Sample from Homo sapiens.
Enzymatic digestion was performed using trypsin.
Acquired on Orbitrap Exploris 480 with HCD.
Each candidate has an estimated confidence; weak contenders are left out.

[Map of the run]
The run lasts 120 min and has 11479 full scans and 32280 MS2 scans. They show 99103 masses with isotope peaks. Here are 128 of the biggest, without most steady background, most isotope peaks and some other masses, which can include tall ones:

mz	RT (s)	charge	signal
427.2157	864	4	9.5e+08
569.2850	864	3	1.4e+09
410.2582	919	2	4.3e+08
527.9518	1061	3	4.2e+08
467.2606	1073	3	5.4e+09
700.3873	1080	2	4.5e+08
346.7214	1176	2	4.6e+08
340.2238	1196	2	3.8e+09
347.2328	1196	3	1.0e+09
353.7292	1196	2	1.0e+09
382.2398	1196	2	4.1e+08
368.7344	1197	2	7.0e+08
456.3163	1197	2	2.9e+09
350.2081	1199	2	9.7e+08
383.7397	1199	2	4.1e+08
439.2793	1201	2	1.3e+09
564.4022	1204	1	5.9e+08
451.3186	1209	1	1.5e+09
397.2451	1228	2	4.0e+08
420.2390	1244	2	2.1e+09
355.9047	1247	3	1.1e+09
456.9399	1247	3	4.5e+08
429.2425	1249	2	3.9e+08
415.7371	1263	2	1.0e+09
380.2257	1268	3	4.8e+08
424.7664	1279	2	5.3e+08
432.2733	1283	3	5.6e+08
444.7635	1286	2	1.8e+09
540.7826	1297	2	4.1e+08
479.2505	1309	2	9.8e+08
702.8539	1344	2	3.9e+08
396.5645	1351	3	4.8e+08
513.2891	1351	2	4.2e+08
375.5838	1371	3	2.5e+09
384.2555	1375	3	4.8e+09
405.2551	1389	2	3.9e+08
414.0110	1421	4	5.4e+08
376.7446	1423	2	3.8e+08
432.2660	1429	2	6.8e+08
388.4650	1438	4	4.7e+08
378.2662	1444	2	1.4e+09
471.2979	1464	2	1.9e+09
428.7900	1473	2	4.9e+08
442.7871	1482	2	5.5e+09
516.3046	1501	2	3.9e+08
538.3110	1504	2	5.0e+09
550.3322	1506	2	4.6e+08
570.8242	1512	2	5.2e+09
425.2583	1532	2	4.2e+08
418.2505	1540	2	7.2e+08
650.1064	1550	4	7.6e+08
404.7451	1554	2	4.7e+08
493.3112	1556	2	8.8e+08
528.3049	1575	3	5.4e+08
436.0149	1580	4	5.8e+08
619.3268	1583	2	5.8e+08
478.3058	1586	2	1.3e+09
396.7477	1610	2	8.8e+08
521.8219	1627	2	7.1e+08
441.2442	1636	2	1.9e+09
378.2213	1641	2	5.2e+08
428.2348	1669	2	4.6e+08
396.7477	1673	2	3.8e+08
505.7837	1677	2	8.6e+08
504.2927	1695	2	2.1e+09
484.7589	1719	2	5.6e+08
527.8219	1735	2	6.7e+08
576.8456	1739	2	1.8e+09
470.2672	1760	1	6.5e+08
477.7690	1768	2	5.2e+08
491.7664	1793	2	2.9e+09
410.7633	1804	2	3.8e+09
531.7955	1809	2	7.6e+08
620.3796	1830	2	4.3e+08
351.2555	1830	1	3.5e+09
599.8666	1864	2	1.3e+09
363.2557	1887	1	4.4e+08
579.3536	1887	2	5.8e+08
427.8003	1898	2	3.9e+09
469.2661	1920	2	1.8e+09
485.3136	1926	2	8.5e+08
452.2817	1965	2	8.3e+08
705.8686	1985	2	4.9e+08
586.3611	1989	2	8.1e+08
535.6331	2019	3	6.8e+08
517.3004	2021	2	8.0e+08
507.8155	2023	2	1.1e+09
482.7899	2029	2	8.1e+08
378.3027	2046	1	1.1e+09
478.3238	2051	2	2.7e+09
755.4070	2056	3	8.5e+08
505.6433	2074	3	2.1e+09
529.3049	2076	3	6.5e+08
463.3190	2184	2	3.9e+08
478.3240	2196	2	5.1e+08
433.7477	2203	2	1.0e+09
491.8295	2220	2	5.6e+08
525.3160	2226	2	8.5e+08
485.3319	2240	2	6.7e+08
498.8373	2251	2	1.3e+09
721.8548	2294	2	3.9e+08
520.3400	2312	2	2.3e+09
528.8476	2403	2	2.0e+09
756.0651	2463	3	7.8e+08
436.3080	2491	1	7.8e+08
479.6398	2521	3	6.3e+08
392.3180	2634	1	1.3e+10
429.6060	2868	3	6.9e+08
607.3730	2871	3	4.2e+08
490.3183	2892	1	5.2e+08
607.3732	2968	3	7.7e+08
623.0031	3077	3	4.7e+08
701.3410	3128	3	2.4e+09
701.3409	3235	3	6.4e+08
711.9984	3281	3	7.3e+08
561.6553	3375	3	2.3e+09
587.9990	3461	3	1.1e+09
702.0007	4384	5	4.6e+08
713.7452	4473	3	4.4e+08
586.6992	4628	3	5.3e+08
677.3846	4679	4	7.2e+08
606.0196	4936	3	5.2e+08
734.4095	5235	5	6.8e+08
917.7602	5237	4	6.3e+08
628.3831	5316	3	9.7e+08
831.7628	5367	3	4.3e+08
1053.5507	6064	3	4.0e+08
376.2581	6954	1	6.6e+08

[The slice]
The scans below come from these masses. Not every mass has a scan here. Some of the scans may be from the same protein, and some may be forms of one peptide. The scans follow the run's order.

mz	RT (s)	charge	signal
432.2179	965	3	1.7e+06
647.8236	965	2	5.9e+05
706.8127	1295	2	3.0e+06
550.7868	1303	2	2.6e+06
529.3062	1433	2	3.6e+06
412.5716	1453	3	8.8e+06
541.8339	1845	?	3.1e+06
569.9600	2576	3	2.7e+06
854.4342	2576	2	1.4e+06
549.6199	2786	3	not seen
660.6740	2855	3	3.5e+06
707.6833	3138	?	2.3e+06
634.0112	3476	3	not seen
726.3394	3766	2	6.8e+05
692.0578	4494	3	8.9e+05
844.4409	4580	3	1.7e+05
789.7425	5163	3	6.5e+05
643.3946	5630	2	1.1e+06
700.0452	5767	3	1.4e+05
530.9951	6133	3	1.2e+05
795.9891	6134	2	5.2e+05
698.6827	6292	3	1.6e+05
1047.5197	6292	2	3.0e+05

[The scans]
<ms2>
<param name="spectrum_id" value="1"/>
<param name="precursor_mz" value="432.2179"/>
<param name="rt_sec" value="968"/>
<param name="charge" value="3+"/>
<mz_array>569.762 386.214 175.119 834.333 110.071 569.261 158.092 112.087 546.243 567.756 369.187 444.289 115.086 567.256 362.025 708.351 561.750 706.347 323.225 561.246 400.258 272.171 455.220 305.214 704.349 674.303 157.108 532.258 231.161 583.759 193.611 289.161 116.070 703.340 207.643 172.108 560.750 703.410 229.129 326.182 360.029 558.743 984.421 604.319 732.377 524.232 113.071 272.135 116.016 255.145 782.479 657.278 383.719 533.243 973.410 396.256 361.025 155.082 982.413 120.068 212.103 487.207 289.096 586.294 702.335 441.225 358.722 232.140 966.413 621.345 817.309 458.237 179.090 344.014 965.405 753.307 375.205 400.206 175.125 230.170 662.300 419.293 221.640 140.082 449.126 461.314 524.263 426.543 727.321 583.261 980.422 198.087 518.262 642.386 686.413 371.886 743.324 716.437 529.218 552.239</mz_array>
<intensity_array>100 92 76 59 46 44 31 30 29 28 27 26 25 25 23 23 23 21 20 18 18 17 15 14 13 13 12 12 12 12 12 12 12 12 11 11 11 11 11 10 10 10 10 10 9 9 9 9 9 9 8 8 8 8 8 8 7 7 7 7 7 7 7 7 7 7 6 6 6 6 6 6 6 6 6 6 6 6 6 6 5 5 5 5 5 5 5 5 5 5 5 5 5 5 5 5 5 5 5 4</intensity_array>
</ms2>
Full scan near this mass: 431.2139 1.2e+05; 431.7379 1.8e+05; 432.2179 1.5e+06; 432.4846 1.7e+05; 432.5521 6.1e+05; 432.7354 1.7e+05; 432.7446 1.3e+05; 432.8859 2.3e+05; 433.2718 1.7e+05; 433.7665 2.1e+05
Peptide candidates:
#1 (tmtpro)-RC(cam)QC(cam)PGGR 0.99
Source protein: Laminin subunit alpha-5 (LAMA5, O15230)
Labelled peaks:
imm. R-17 112.087
y1-18 157.108
y1-17 158.092
y1 175.119
y4^2 193.611
internal PGG 212.103
b1^2 231.161
y2 232.140
y3-17 272.135
y3 289.161
whole tag 305.214
y4-17 369.187
b3^2 375.205
y4 386.214
p-17^3 426.543
internal C(cam)QC(cam) 449.126
b4^2 455.220
b1 461.314
y5-17 529.218
b6^2 532.258
y5 546.243
b2-17 604.319
b2 621.345
y6-17 657.278
y6 674.303
b3-17 732.377
y7-17 817.309
y7 834.333

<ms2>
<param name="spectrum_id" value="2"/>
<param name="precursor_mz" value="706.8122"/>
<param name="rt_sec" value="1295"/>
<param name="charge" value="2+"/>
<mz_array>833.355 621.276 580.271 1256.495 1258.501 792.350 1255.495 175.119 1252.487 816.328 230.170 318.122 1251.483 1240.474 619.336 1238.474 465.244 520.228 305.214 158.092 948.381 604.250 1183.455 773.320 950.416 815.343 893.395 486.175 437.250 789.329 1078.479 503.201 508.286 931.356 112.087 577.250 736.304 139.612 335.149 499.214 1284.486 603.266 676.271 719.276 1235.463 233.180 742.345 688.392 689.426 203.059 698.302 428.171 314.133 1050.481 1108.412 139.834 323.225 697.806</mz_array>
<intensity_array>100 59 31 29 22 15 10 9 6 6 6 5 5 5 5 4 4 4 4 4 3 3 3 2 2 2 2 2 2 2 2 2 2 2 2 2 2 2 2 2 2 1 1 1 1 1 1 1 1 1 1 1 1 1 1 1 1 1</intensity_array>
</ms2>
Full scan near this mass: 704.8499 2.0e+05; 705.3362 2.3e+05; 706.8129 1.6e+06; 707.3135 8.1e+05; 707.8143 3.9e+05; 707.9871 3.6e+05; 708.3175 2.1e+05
Peptide candidates:
#1 (tmtpro)-C(cam)DPDTGQC(cam)R 0.99
Source protein: Laminin subunit alpha-5 (LAMA5, O15230)
Labelled peaks:
imm. R-17 112.087
y1-17 158.092
y1 175.119
whole tag 305.214
internal PDT 314.133
y2-17 318.122
y2 335.149
a1 437.250
b1 465.244
internal PDTGQ 499.214
y4-17 503.201
y4 520.228
b2 580.271
y5-18 603.266
y5-17 604.250
y5 621.276
p-18^2 697.806
p-17^2 698.302
y6-17 719.276
y6 736.304
b4 792.350
y7-18 815.343
y7-17 816.328
y7 833.355
b5 893.395
y8-17 931.356
y8 948.381
b6 950.416
a7 1050.481
b7 1078.479

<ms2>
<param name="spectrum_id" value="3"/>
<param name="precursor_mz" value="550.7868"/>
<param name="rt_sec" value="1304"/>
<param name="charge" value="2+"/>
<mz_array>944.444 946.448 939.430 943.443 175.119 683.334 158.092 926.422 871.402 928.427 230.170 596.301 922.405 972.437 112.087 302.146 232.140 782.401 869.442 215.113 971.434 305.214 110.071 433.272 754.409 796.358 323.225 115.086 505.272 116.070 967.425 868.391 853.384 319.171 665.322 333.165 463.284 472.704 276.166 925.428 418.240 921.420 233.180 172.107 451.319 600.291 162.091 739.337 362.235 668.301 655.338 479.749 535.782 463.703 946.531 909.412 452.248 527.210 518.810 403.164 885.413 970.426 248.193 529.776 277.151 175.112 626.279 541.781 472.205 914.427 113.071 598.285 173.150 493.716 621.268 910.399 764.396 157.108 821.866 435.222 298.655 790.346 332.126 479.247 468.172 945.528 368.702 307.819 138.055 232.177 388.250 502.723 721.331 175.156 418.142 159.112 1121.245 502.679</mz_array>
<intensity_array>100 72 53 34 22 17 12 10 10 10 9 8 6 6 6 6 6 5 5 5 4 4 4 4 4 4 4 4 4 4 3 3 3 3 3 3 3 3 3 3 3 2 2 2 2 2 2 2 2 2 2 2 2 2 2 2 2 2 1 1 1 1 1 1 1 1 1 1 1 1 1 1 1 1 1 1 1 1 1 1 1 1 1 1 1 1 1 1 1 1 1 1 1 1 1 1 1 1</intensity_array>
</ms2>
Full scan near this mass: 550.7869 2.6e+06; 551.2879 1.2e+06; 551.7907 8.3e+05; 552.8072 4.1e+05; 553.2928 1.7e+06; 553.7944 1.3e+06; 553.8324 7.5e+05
Peptide candidates:
#1 (tmtpro)-GAM(diox)SVSGR 0.90
Source protein: Laminin subunit alpha-5 (LAMA5, O15230)
Labelled peaks:
imm. R-17 112.087
y1-18 157.108
y1-17 158.092
y1 175.119
y2-17 215.113
y2 232.140
y3-17 302.146
whole tag 305.214
y3 319.171
b1 362.235
y4 418.240
b2 433.272
y5 505.272
p-18^2 541.781
b3 596.301
a4 655.338
b4-18 665.322
y6 668.301
b4 683.334
y7-18 721.331
y7 739.337
a5 754.409
b5-18 764.396
b5 782.401

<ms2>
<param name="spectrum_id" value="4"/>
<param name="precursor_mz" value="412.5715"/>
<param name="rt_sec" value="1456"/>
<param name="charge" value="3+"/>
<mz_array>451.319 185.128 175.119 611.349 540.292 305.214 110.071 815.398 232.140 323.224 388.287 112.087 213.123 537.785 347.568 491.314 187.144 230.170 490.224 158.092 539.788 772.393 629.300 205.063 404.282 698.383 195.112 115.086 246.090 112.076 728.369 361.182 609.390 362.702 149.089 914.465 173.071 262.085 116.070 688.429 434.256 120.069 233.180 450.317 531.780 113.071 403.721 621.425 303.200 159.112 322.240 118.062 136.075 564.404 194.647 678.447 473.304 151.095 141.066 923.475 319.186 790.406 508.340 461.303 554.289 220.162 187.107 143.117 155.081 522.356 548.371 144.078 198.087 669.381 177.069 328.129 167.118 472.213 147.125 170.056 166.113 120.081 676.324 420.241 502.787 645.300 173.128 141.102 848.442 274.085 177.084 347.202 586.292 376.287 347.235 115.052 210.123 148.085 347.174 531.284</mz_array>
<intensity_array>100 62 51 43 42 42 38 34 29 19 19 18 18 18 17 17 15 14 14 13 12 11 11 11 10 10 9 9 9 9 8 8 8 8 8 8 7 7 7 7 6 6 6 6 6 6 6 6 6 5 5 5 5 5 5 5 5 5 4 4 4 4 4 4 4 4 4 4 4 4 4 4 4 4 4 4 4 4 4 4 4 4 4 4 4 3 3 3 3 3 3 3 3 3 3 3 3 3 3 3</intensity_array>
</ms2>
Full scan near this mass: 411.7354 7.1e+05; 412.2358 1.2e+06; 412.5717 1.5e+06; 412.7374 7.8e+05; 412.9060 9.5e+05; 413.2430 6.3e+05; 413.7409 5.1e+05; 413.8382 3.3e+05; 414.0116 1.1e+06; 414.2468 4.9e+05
Peptide candidates:
#1 (tmtpro)-VSVREEGR 0.99
Source protein: Laminin subunit alpha-5 (LAMA5, O15230)
Labelled peaks:
imm. R-17 112.087
y1-17 158.092
y1 175.119
y2 232.140
whole tag 305.214
y3 361.182
a1 376.287
b1 404.282
y4-18 472.213
b2-18 473.304
y4 490.224
b2 491.314
b6^2 502.787
y5-17 629.300
y6-17 728.369
y7-17 815.398

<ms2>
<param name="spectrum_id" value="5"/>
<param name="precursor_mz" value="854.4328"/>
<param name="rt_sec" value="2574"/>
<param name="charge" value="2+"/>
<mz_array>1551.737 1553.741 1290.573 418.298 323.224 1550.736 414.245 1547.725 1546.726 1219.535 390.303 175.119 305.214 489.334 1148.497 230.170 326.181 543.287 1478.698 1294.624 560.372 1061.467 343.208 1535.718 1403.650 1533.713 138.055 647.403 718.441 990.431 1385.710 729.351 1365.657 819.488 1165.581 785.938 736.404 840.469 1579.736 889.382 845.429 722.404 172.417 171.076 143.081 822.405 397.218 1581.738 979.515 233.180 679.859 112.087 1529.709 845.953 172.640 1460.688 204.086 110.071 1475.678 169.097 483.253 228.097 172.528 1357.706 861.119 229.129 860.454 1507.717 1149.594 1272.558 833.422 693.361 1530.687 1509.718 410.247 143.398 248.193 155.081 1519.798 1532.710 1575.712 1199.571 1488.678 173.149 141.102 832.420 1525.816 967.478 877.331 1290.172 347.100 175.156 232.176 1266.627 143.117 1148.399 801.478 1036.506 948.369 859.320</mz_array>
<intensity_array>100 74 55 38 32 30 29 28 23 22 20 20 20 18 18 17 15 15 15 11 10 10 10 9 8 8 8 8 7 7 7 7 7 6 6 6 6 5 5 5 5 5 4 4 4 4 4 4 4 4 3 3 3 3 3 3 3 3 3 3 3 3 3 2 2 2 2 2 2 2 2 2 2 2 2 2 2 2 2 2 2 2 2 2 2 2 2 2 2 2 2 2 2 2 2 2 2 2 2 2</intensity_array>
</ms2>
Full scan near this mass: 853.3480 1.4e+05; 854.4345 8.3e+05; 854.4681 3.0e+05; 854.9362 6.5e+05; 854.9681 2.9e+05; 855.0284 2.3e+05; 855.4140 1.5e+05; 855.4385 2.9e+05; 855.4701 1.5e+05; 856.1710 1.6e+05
Peptide candidates:
#1 (tmtpro)-IAASATC(cam)GEEAPAR 0.99
Source protein: Laminin subunit alpha-5 (LAMA5, O15230)
Labelled peaks:
imm. R-17 112.087
internal AP-28 141.102
internal AA 143.081
internal AP 169.097
y1 175.119
y2-17 229.129
whole tag 305.214
y3-17 326.181
y3 343.208
internal C(cam)GE 347.100
a1 390.303
y4-17 397.218
y4 414.245
b1 418.298
b2 489.334
y5 543.287
b3 560.372
b4 647.403
b5 718.441
y7 729.351
b6-18 801.478
b6 819.488
p-18^2 845.429
y8 889.382
b7 979.515
y9 990.431
y10 1061.467
y11 1148.497
b9 1165.581
y12 1219.535
a10 1266.627
y13-18 1272.558
y13 1290.573
b10 1294.624
b11 1365.657

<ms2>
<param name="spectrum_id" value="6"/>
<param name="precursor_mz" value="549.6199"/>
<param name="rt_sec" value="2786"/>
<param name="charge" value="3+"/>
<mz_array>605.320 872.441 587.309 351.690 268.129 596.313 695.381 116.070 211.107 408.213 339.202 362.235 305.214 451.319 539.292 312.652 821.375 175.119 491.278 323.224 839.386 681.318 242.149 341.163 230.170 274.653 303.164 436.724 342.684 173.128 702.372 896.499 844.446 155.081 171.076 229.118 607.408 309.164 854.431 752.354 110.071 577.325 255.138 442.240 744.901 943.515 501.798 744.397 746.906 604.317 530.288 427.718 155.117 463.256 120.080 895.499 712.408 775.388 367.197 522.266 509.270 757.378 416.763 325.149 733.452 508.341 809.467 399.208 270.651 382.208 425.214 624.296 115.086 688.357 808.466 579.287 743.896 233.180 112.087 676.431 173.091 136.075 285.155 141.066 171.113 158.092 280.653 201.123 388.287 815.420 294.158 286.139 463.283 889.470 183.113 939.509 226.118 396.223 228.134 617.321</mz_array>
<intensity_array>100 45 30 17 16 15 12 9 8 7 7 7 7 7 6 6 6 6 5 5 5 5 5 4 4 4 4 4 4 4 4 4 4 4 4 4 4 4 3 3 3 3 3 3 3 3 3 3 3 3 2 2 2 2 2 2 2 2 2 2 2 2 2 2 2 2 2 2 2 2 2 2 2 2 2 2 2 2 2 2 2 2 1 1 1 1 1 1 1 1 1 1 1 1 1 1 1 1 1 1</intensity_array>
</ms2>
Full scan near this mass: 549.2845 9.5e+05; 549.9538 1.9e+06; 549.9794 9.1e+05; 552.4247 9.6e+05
Peptide candidates:
#1 (tmtpro)-GM(ox)DGASIVGPP(ox)GPR 0.70
#2 anything else 0.30
Source protein: Collagen alpha-1(XV) chain (COL15A1, P39059), if the peptide is right
Labelled peaks:
imm. R-17 112.087
y1-17 158.092
y1 175.119
whole tag 305.214
b1 362.235
y8-17^2 396.223
y4-17 425.214
y4 442.240
b2 509.270
y5-17 522.266
y5 539.292
y6-17 579.287
y6 596.313
b4-64 617.321
b3 624.296
b4 681.318
b5-64 688.357
y7 695.381
b5 752.354
b6-64 775.388
y8 808.466
b6-18 821.375
b6 839.386
y9 895.499

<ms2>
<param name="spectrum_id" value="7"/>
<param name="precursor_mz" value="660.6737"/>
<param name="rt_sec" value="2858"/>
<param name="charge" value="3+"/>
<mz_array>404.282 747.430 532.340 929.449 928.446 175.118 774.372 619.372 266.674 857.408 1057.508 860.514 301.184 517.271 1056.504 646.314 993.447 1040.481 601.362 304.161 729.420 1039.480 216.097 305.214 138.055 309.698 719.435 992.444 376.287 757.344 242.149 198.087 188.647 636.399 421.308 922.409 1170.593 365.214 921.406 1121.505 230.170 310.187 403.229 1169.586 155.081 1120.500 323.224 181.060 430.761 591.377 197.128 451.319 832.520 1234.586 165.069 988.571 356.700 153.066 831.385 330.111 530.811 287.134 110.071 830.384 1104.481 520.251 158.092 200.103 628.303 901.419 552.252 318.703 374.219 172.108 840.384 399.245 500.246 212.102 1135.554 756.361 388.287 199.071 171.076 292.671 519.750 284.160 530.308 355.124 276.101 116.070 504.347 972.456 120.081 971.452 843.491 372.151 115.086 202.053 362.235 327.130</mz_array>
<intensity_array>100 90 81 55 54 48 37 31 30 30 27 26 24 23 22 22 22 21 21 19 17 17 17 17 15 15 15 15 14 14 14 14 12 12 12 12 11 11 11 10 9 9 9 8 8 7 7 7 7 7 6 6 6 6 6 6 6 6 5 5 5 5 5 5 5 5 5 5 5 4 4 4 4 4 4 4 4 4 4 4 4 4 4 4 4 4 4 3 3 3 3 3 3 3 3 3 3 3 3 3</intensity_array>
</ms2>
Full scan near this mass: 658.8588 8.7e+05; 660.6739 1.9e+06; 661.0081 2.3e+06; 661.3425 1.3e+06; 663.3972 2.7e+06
Peptide candidates:
#1 (tmtpro)-VQSQLQAM(ox)QENVER 0.99
Source protein: Laminin subunit alpha-5 (LAMA5, O15230)
Labelled peaks:
y1-17 158.092
internal QA-28 172.108
y1 175.118
internal QS-18 198.087
internal QA 200.103
internal QS 216.097
internal QL 242.149
internal M(ox)Q 276.101
y2-17 287.134
y2 304.161
whole tag 305.214
internal QEN 372.151
a1 376.287
y3 403.229
b1 404.282
y4-17 500.246
a2 504.347
y4 517.271
b2 532.340
a3 591.377
b3-18 601.362
b3 619.372
y5-18 628.303
y5 646.314
a4 719.435
b4-18 729.420
b4 747.430
y6-18 756.361
y6-17 757.344
y6 774.372
a5 832.520
b5-17 843.491
y7-64 857.408
b5 860.514
y7 921.406
y7+i 922.409
y8-64 928.446
y8-64+i 929.449
b6 988.571
y8 992.444
y9-64 1056.504
y9-64+i 1057.508
y9 1120.500
y9+i 1121.505
y10-64 1169.586
y10-64+i 1170.593

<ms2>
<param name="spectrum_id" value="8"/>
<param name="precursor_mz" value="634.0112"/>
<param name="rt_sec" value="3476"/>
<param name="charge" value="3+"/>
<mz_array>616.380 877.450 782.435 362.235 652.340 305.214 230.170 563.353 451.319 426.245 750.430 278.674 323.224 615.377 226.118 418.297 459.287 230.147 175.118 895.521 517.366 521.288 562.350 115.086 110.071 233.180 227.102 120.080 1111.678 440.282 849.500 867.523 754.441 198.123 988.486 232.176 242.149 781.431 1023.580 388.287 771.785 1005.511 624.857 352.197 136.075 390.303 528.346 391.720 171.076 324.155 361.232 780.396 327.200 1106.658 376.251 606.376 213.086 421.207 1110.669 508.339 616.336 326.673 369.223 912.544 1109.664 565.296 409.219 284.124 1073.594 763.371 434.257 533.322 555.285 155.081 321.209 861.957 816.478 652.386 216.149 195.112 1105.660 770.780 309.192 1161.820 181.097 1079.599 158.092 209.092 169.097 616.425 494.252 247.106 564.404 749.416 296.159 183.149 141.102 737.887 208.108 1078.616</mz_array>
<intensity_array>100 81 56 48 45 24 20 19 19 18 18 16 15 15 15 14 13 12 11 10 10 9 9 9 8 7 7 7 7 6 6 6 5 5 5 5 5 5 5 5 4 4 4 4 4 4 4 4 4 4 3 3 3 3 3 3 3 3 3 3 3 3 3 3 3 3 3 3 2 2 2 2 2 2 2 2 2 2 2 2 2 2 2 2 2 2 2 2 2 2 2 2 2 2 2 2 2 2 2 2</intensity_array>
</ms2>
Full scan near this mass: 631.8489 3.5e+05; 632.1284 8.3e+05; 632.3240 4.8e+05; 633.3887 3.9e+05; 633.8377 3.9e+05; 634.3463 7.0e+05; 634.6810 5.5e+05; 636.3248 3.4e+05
Peptide candidates:
#1 (tmtpro)-GPPPELQPQPEGPPR 0.99
Source protein: Laminin subunit alpha-5 (LAMA5, O15230)
Labelled peaks:
y1-17 158.092
y1 175.118
internal PEG 284.124
whole tag 305.214
internal PPE 324.155
y6^2 326.673
y3-17 352.197
b1 362.235
y3 369.223
y4-17 409.219
internal PPPE 421.207
y4 426.245
b2 459.287
y9-18^2 494.252
a3 528.346
y5 555.285
internal PPELQ 565.296
y6 652.340
a5 754.441
y7-17 763.371
y7 780.396
b5 782.435
a6 867.523
y8 877.450
b6 895.521
y9-17 988.486
y9 1005.511
b7 1023.580

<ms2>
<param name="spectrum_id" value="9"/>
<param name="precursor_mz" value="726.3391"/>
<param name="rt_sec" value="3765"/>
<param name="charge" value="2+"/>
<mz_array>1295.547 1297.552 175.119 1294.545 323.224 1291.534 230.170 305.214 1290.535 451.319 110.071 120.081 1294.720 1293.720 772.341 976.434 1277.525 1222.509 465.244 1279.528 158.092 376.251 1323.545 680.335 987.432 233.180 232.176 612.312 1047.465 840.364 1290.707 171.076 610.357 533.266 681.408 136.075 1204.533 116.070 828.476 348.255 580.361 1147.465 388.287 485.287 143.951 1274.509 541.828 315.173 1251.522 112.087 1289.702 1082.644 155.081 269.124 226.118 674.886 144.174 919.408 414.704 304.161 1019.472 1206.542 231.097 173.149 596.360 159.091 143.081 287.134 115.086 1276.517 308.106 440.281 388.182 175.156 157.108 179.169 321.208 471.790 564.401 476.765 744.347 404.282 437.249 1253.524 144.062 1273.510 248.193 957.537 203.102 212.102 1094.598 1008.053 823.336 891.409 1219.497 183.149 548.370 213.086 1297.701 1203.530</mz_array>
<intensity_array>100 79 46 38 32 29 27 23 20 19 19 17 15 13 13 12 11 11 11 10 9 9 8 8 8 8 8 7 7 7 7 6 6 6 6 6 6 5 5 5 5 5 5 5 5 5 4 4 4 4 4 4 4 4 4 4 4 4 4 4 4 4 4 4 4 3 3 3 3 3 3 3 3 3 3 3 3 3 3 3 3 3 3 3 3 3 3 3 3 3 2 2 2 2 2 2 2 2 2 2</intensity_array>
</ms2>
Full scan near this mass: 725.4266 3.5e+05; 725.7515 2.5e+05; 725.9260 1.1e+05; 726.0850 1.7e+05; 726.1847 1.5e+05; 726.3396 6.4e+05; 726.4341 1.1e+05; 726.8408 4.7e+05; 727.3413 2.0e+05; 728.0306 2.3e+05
Peptide candidates:
#1 (tmtpro)-C(cam)FC(cam)FGATER 0.99
Source protein: Laminin subunit alpha-5 (LAMA5, O15230)
Labelled peaks:
imm. R-17 112.087
imm. F 120.081
y1-18 157.108
y1-17 158.092
y1 175.119
y2-17 287.134
y2 304.161
whole tag 305.214
y3-17 388.182
a1 437.249
b1 465.244
y5 533.266
b2 612.312
y6 680.335
a3 744.347
b3 772.341
y7-17 823.336
y7 840.364
a4 891.409
b4 919.408
b5 976.434
y8 987.432
a6 1019.472
b6 1047.465

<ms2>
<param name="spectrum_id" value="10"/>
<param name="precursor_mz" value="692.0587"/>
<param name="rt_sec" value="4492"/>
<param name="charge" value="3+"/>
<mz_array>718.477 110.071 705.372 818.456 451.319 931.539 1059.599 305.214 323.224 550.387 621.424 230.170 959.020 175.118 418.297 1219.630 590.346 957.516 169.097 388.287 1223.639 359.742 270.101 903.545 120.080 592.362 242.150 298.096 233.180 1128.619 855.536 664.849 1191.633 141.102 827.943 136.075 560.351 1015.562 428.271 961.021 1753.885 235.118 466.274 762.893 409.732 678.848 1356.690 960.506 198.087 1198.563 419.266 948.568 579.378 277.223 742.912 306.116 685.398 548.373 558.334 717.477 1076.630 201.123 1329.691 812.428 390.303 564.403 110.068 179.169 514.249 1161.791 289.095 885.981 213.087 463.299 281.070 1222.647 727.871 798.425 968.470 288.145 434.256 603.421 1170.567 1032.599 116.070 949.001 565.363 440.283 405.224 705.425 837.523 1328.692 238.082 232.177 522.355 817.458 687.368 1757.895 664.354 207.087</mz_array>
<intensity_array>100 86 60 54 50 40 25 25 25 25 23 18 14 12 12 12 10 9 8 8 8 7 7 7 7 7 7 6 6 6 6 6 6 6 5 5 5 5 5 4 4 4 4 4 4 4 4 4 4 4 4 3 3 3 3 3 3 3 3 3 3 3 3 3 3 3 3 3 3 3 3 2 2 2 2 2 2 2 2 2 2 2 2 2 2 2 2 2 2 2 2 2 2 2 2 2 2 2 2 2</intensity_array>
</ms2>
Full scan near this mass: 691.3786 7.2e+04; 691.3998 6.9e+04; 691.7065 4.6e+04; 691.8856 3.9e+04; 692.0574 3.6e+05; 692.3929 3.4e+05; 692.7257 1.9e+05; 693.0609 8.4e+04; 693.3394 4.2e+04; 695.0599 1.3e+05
Peptide candidates:
#1 (tmtpro)-LGDDLLQC(cam)HPAVK(tmtpro) 0.99
Source protein: Vitamin K-dependent protein C (PROC, P04070)
Labelled peaks:
imm. H 110.071
internal PA-28 141.102
internal PA 169.097
internal HP 235.118
internal LQ 242.150
internal C(cam)H-28 270.101
internal QC(cam) 289.095
internal C(cam)H 298.096
whole tag 305.214
y4^2 359.742
a1 390.303
internal HPAV 405.224
b1 418.297
y5^2 428.271
y1 451.319
y2 550.387
b3 590.346
y3 621.424
b9^2 678.848
y9^2 685.398
b4-18 687.368
b4 705.372
y4 718.477
y10^2 742.912
b11^2 762.893
b12^2 812.428
b5 818.456
y5 855.536
a6 903.545
b6 931.539
y6 1015.562
b7 1059.599
a8 1191.633
b8 1219.630
a9 1328.692
a9+i 1329.691
b9 1356.690

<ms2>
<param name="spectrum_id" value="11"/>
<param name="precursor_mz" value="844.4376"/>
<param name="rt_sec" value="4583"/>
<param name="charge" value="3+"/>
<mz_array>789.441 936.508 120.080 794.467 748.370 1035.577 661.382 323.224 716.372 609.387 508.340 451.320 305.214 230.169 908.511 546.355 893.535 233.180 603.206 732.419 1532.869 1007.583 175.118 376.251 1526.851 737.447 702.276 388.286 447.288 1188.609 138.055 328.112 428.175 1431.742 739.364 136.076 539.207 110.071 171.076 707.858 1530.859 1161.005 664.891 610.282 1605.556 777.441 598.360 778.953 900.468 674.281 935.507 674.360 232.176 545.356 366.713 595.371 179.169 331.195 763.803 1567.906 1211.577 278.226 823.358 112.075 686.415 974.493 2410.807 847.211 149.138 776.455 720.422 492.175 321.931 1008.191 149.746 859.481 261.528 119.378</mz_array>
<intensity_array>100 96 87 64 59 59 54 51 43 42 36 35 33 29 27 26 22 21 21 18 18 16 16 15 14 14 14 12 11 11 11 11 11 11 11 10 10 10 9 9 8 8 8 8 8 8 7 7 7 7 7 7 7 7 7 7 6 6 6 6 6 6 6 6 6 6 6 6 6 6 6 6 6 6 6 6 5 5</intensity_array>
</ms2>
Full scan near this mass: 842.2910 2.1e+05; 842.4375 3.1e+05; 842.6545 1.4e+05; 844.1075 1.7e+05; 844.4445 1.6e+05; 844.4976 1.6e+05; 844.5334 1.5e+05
Peptide candidates:
#1 (tmtpro)-AAVDAGFVPN(deam)DM(ox)QVGQTGK(tmtpro) at M+1 0.75
#2 (tmtpro)-AAVDAGFVPNDM(ox)Q(deam)VGQTGK(tmtpro) at M+1 0.15
Source protein: Electron transfer flavoprotein subunit alpha, mitochondrial (ETFA, P13804)
Labelled peaks (first sequence):
imm. F 120.080
whole tag 305.214
internal PN(deam)D 328.112
b1 376.251
b2 447.288
y1 451.320
y2 508.340
b3 546.355
internal PN(deam)DM(ox)Q 603.206
y3 609.387
b4 661.382
internal PN(deam)DM(ox)QV 702.276
y11-64^2 716.372
y4-17 720.422
b5 732.419
y4 737.447
y11-18^2 739.364
y11^2 748.370
y5-18 776.455
y5-17 777.441
b6 789.441
y5 794.467
y6 893.535
a7 908.511
b7 936.508
a8 1007.583
b8 1035.577
y11-64 1431.742

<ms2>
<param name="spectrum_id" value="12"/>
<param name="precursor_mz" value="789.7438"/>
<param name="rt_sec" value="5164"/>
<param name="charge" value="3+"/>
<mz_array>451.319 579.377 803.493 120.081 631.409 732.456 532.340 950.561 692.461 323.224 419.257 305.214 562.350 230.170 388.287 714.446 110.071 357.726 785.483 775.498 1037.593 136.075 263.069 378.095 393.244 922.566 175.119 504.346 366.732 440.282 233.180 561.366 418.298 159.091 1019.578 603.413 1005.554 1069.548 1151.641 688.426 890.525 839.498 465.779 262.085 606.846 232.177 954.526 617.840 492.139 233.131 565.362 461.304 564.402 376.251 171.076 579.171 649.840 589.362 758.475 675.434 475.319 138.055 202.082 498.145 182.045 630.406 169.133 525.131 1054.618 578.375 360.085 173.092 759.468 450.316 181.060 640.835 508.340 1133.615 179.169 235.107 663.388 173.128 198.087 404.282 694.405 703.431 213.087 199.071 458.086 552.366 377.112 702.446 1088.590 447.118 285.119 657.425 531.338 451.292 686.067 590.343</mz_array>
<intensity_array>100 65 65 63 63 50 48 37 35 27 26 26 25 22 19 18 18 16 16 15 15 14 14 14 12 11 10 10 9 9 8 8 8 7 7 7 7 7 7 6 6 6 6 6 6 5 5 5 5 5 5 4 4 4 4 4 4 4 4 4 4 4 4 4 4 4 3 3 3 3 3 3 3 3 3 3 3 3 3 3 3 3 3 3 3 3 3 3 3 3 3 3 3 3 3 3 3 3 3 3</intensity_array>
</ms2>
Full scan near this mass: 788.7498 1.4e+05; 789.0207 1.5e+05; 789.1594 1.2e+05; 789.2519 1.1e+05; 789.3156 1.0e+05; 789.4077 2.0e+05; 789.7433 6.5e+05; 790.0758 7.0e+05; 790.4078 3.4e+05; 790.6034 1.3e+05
Peptide candidates:
#1 (tmtpro)-NLVTAFSNM(ox)DDM(ox)LQK(tmtpro) 0.99
Source protein: Collagen alpha-1(XV) chain (COL15A1, P39059)
Labelled peaks:
imm. F 120.081
internal TA 173.092
internal SN 202.082
internal FS 235.107
internal NM(ox) 262.085
internal M(ox)D 263.069
whole tag 305.214
internal NM(ox)D 377.112
internal M(ox)DD 378.095
b1 419.257
y1 451.319
internal NM(ox)DD 492.139
a2 504.346
internal M(ox)DDM(ox) 525.131
b2 532.340
y2-18 561.366
y2-17 562.350
y2 579.377
a3 603.413
b3 631.409
y3-17 675.434
y3 692.461
b4-18 714.446
b4 732.456
a5 775.498
b5-18 785.483
b5 803.493
y4 839.498
y5-64 890.525
a6 922.566
b6 950.561
y5 954.526
y6-64 1005.554
b7-18 1019.578
b7 1037.593
y6 1069.548
b8-18 1133.615
b8 1151.641

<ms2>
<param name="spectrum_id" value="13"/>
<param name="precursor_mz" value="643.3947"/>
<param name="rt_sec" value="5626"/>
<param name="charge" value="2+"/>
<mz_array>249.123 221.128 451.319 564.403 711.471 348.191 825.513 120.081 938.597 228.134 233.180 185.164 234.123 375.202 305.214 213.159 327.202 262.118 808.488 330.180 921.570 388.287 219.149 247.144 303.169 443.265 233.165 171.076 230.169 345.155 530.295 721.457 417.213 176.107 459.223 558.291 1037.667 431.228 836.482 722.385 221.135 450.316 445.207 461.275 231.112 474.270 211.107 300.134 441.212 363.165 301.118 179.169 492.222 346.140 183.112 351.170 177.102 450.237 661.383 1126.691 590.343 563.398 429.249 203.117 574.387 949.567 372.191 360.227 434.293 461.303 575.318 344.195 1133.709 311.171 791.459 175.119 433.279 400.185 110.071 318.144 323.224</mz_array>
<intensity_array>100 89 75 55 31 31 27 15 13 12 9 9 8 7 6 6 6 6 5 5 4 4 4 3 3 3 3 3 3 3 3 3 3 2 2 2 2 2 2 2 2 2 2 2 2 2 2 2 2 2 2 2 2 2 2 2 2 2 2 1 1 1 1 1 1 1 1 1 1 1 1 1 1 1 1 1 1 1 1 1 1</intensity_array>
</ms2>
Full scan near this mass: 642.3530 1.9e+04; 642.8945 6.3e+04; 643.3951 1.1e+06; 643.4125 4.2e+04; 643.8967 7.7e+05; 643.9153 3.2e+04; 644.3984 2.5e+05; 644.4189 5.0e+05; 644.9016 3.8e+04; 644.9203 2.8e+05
Peptide candidates:
#1 TFVLNFIK(tmtpro) 0.99
Source protein: Vitamin K-dependent protein C (PROC, P04070)
Labelled peaks:
imm. F 120.081
internal VL-28 185.164
internal VL 213.159
internal FV-28 219.149
a2 221.128
internal LN 228.134
b2-18 231.112
internal NF-28 234.123
internal FV 247.144
b2 249.123
internal NF 262.118
whole tag 305.214
internal VLN 327.202
b3-18 330.180
b3 348.191
internal FVL 360.227
internal LNF 375.202
a4 433.279
y1-17 434.293
b4-18 443.265
y1 451.319
b4 461.275
internal FVLN 474.270
b5-17 558.291
y2 564.403
b5 575.318
y3 711.471
b6 722.385
y4-17 808.488
y4 825.513
y5-17 921.570
y5 938.597
y6 1037.667

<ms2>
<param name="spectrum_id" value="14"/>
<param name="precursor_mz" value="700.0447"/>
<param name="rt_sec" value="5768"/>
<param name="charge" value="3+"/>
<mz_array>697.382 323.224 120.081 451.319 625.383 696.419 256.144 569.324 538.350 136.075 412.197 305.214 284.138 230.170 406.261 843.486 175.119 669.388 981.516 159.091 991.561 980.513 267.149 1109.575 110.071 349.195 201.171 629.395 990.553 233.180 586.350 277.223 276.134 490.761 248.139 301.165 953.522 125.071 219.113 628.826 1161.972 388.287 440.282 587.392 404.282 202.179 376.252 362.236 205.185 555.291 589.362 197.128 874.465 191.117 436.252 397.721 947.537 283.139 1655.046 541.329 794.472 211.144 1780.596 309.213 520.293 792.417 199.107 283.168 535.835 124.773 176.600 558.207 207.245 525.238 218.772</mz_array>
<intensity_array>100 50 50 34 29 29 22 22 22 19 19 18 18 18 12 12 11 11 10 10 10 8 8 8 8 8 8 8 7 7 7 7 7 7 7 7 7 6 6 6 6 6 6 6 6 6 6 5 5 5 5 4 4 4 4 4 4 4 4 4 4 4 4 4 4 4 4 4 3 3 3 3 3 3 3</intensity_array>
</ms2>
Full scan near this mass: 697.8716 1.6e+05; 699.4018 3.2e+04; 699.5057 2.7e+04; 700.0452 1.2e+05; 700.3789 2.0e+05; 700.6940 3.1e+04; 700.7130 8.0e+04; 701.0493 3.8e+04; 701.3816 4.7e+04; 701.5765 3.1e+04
Peptide candidates:
#1 (tmtpro)-TYQPWQFFASSK(tmtpro) 0.99
Source protein: Laminin subunit alpha-5 (LAMA5, O15230)
Labelled peaks:
imm. F 120.081
imm. Y 136.075
imm. W 159.091
internal FA-28 191.117
internal FA 219.113
internal QF-28 248.139
internal PW-28 256.144
internal QF 276.134
internal PW 284.138
whole tag 305.214
b1 406.261
internal QPW 412.197
y1 451.319
y2 538.350
a2 541.329
b2 569.324
y3 625.383
a3 669.388
y4 696.419
b3 697.382
y5 843.486
b5 980.513
b5+i 981.516
y6 990.553

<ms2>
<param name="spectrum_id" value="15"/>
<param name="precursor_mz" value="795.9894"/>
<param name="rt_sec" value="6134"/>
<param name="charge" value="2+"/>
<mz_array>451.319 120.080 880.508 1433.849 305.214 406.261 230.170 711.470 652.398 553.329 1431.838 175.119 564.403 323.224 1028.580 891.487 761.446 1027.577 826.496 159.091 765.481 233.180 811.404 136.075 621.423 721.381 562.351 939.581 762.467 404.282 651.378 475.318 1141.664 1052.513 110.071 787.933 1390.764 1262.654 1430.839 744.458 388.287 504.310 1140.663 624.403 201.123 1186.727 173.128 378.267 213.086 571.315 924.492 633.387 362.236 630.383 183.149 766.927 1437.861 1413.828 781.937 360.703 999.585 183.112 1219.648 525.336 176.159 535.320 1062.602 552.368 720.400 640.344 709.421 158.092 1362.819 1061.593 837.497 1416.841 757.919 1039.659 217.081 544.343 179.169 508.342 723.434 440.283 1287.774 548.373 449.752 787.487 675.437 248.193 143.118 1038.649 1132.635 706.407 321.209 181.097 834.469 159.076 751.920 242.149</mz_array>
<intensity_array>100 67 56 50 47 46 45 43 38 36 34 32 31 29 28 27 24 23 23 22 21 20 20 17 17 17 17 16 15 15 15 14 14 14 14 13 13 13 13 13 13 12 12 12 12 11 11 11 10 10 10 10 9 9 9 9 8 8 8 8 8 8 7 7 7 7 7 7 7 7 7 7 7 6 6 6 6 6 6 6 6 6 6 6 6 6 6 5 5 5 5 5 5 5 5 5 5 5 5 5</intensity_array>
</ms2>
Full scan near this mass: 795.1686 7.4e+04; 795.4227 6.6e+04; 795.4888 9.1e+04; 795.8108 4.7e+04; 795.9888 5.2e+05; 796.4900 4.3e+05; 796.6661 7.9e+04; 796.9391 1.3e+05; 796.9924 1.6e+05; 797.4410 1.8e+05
Compared with scan 13, the neutral mass is about 305.19 Da heavier. Shared peaks include scan 13's y1, y2 and y3. Moved by the same mass: that scan's b5 to 880.508, b6 to 1027.577.
Peptide candidates:
#1 (tmtpro)-TFVLN(deam)FIK(tmtpro) 0.99
Source protein: Vitamin K-dependent protein C (PROC, P04070)
Labelled peaks:
imm. F 120.080
whole tag 305.214
a1 378.267
b1 406.261
y1 451.319
a2 525.336
b2-18 535.320
b2 553.329
y2 564.403
a3 624.403
b3 652.398
y3 711.470
b4 765.481
y4 826.496
b5 880.508
y5 939.581
a6 999.585
b6 1027.577
b6+i 1028.580
y6 1038.649
y6+i 1039.659
b7 1140.663
b7+i 1141.664

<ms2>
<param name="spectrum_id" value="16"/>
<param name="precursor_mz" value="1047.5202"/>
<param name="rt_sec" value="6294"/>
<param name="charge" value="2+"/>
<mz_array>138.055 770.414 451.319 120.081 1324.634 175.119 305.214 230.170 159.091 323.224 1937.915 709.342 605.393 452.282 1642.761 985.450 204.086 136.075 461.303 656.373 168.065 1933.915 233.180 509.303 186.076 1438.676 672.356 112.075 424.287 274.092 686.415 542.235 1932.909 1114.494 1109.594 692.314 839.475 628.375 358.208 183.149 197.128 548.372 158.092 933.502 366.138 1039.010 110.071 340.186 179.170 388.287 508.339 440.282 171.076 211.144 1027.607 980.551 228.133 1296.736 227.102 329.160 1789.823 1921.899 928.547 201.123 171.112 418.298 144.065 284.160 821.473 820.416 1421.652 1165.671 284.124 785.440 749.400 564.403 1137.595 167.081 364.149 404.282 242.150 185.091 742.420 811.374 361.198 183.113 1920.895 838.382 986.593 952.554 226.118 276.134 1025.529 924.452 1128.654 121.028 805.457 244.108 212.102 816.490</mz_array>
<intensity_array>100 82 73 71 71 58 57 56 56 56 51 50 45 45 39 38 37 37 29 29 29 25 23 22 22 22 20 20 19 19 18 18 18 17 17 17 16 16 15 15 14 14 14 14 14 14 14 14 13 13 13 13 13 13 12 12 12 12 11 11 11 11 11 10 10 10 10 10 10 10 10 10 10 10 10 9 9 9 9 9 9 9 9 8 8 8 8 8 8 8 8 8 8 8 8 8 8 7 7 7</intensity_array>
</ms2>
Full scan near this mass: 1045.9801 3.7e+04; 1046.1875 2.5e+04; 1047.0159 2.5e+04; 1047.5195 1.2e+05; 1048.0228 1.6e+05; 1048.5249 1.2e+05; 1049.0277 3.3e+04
Peptide candidates:
#1 (tmtpro)-FGFNPLEFENFSWR 0.99
Source protein: Laminin subunit alpha-5 (LAMA5, O15230)
Labelled peaks:
imm. F 120.081
y1-17 158.092
imm. W 159.091
y1 175.119
whole tag 305.214
internal PLE 340.186
y2 361.198
a1 424.287
b1 452.282
b2 509.303
a3 628.375
b3 656.373
y5-17 692.314
y5 709.342
a4 742.420
b4 770.414
y6 838.382
a6 952.554
b6 980.551
y7 985.450
p-17^2 1039.010
b7 1109.594
y8 1114.494
y10 1324.634
y11-17 1421.652
y11 1438.676
y13 1642.761

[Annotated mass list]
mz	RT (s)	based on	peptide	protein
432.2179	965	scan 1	(tmtpro)-RC(cam)QC(cam)PGGR	LAMA5
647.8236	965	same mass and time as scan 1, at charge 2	(tmtpro)-RC(cam)QC(cam)PGGR	LAMA5
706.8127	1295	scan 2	(tmtpro)-C(cam)DPDTGQC(cam)R	LAMA5
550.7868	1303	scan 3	(tmtpro)-GAM(diox)SVSGR	LAMA5
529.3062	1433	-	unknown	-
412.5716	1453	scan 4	(tmtpro)-VSVREEGR	LAMA5
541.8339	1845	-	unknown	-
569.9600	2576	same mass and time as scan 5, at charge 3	(tmtpro)-IAASATC(cam)GEEAPAR	LAMA5
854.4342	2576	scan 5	(tmtpro)-IAASATC(cam)GEEAPAR	LAMA5
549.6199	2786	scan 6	(tmtpro)-GM(ox)DGASIVGPP(ox)GPR (uncertain)	COL15A1, if the peptide is right
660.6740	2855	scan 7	(tmtpro)-VQSQLQAM(ox)QENVER	LAMA5
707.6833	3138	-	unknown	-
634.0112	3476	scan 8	(tmtpro)-GPPPELQPQPEGPPR	LAMA5
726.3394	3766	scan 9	(tmtpro)-C(cam)FC(cam)FGATER	LAMA5
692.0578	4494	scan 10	(tmtpro)-LGDDLLQC(cam)HPAVK(tmtpro)	PROC
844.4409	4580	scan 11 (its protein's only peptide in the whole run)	(tmtpro)-AAVDAGFVPN(deam)DM(ox)QVGQTGK(tmtpro) at M+1 (uncertain)	ETFA (rests on one peptide)
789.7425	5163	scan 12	(tmtpro)-NLVTAFSNM(ox)DDM(ox)LQK(tmtpro)	COL15A1
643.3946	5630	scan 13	TFVLNFIK(tmtpro)	PROC
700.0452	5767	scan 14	(tmtpro)-TYQPWQFFASSK(tmtpro)	LAMA5
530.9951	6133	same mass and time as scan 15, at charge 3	(tmtpro)-TFVLN(deam)FIK(tmtpro)	PROC
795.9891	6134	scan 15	(tmtpro)-TFVLN(deam)FIK(tmtpro)	PROC
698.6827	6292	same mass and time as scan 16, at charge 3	(tmtpro)-FGFNPLEFENFSWR	LAMA5
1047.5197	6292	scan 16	(tmtpro)-FGFNPLEFENFSWR	LAMA5

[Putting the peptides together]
- Scans 1, 2, 3, 4, 5, 7, 8, 9, 14 and 16: 10 peptides of Laminin subunit alpha-5 (LAMA5, O15230). These scans cover residues 58-71, 181-192, 553-561, 891-904, 938-953, 1628-1636, 2116-2123, 2646-2659 and 3229-3243 of its 3695 residues.
- Scans 10, 13 and 15: 2 peptides of Vitamin K-dependent protein C (PROC, P04070). These scans cover residues 168-180 and 357-364 of its 461 residues.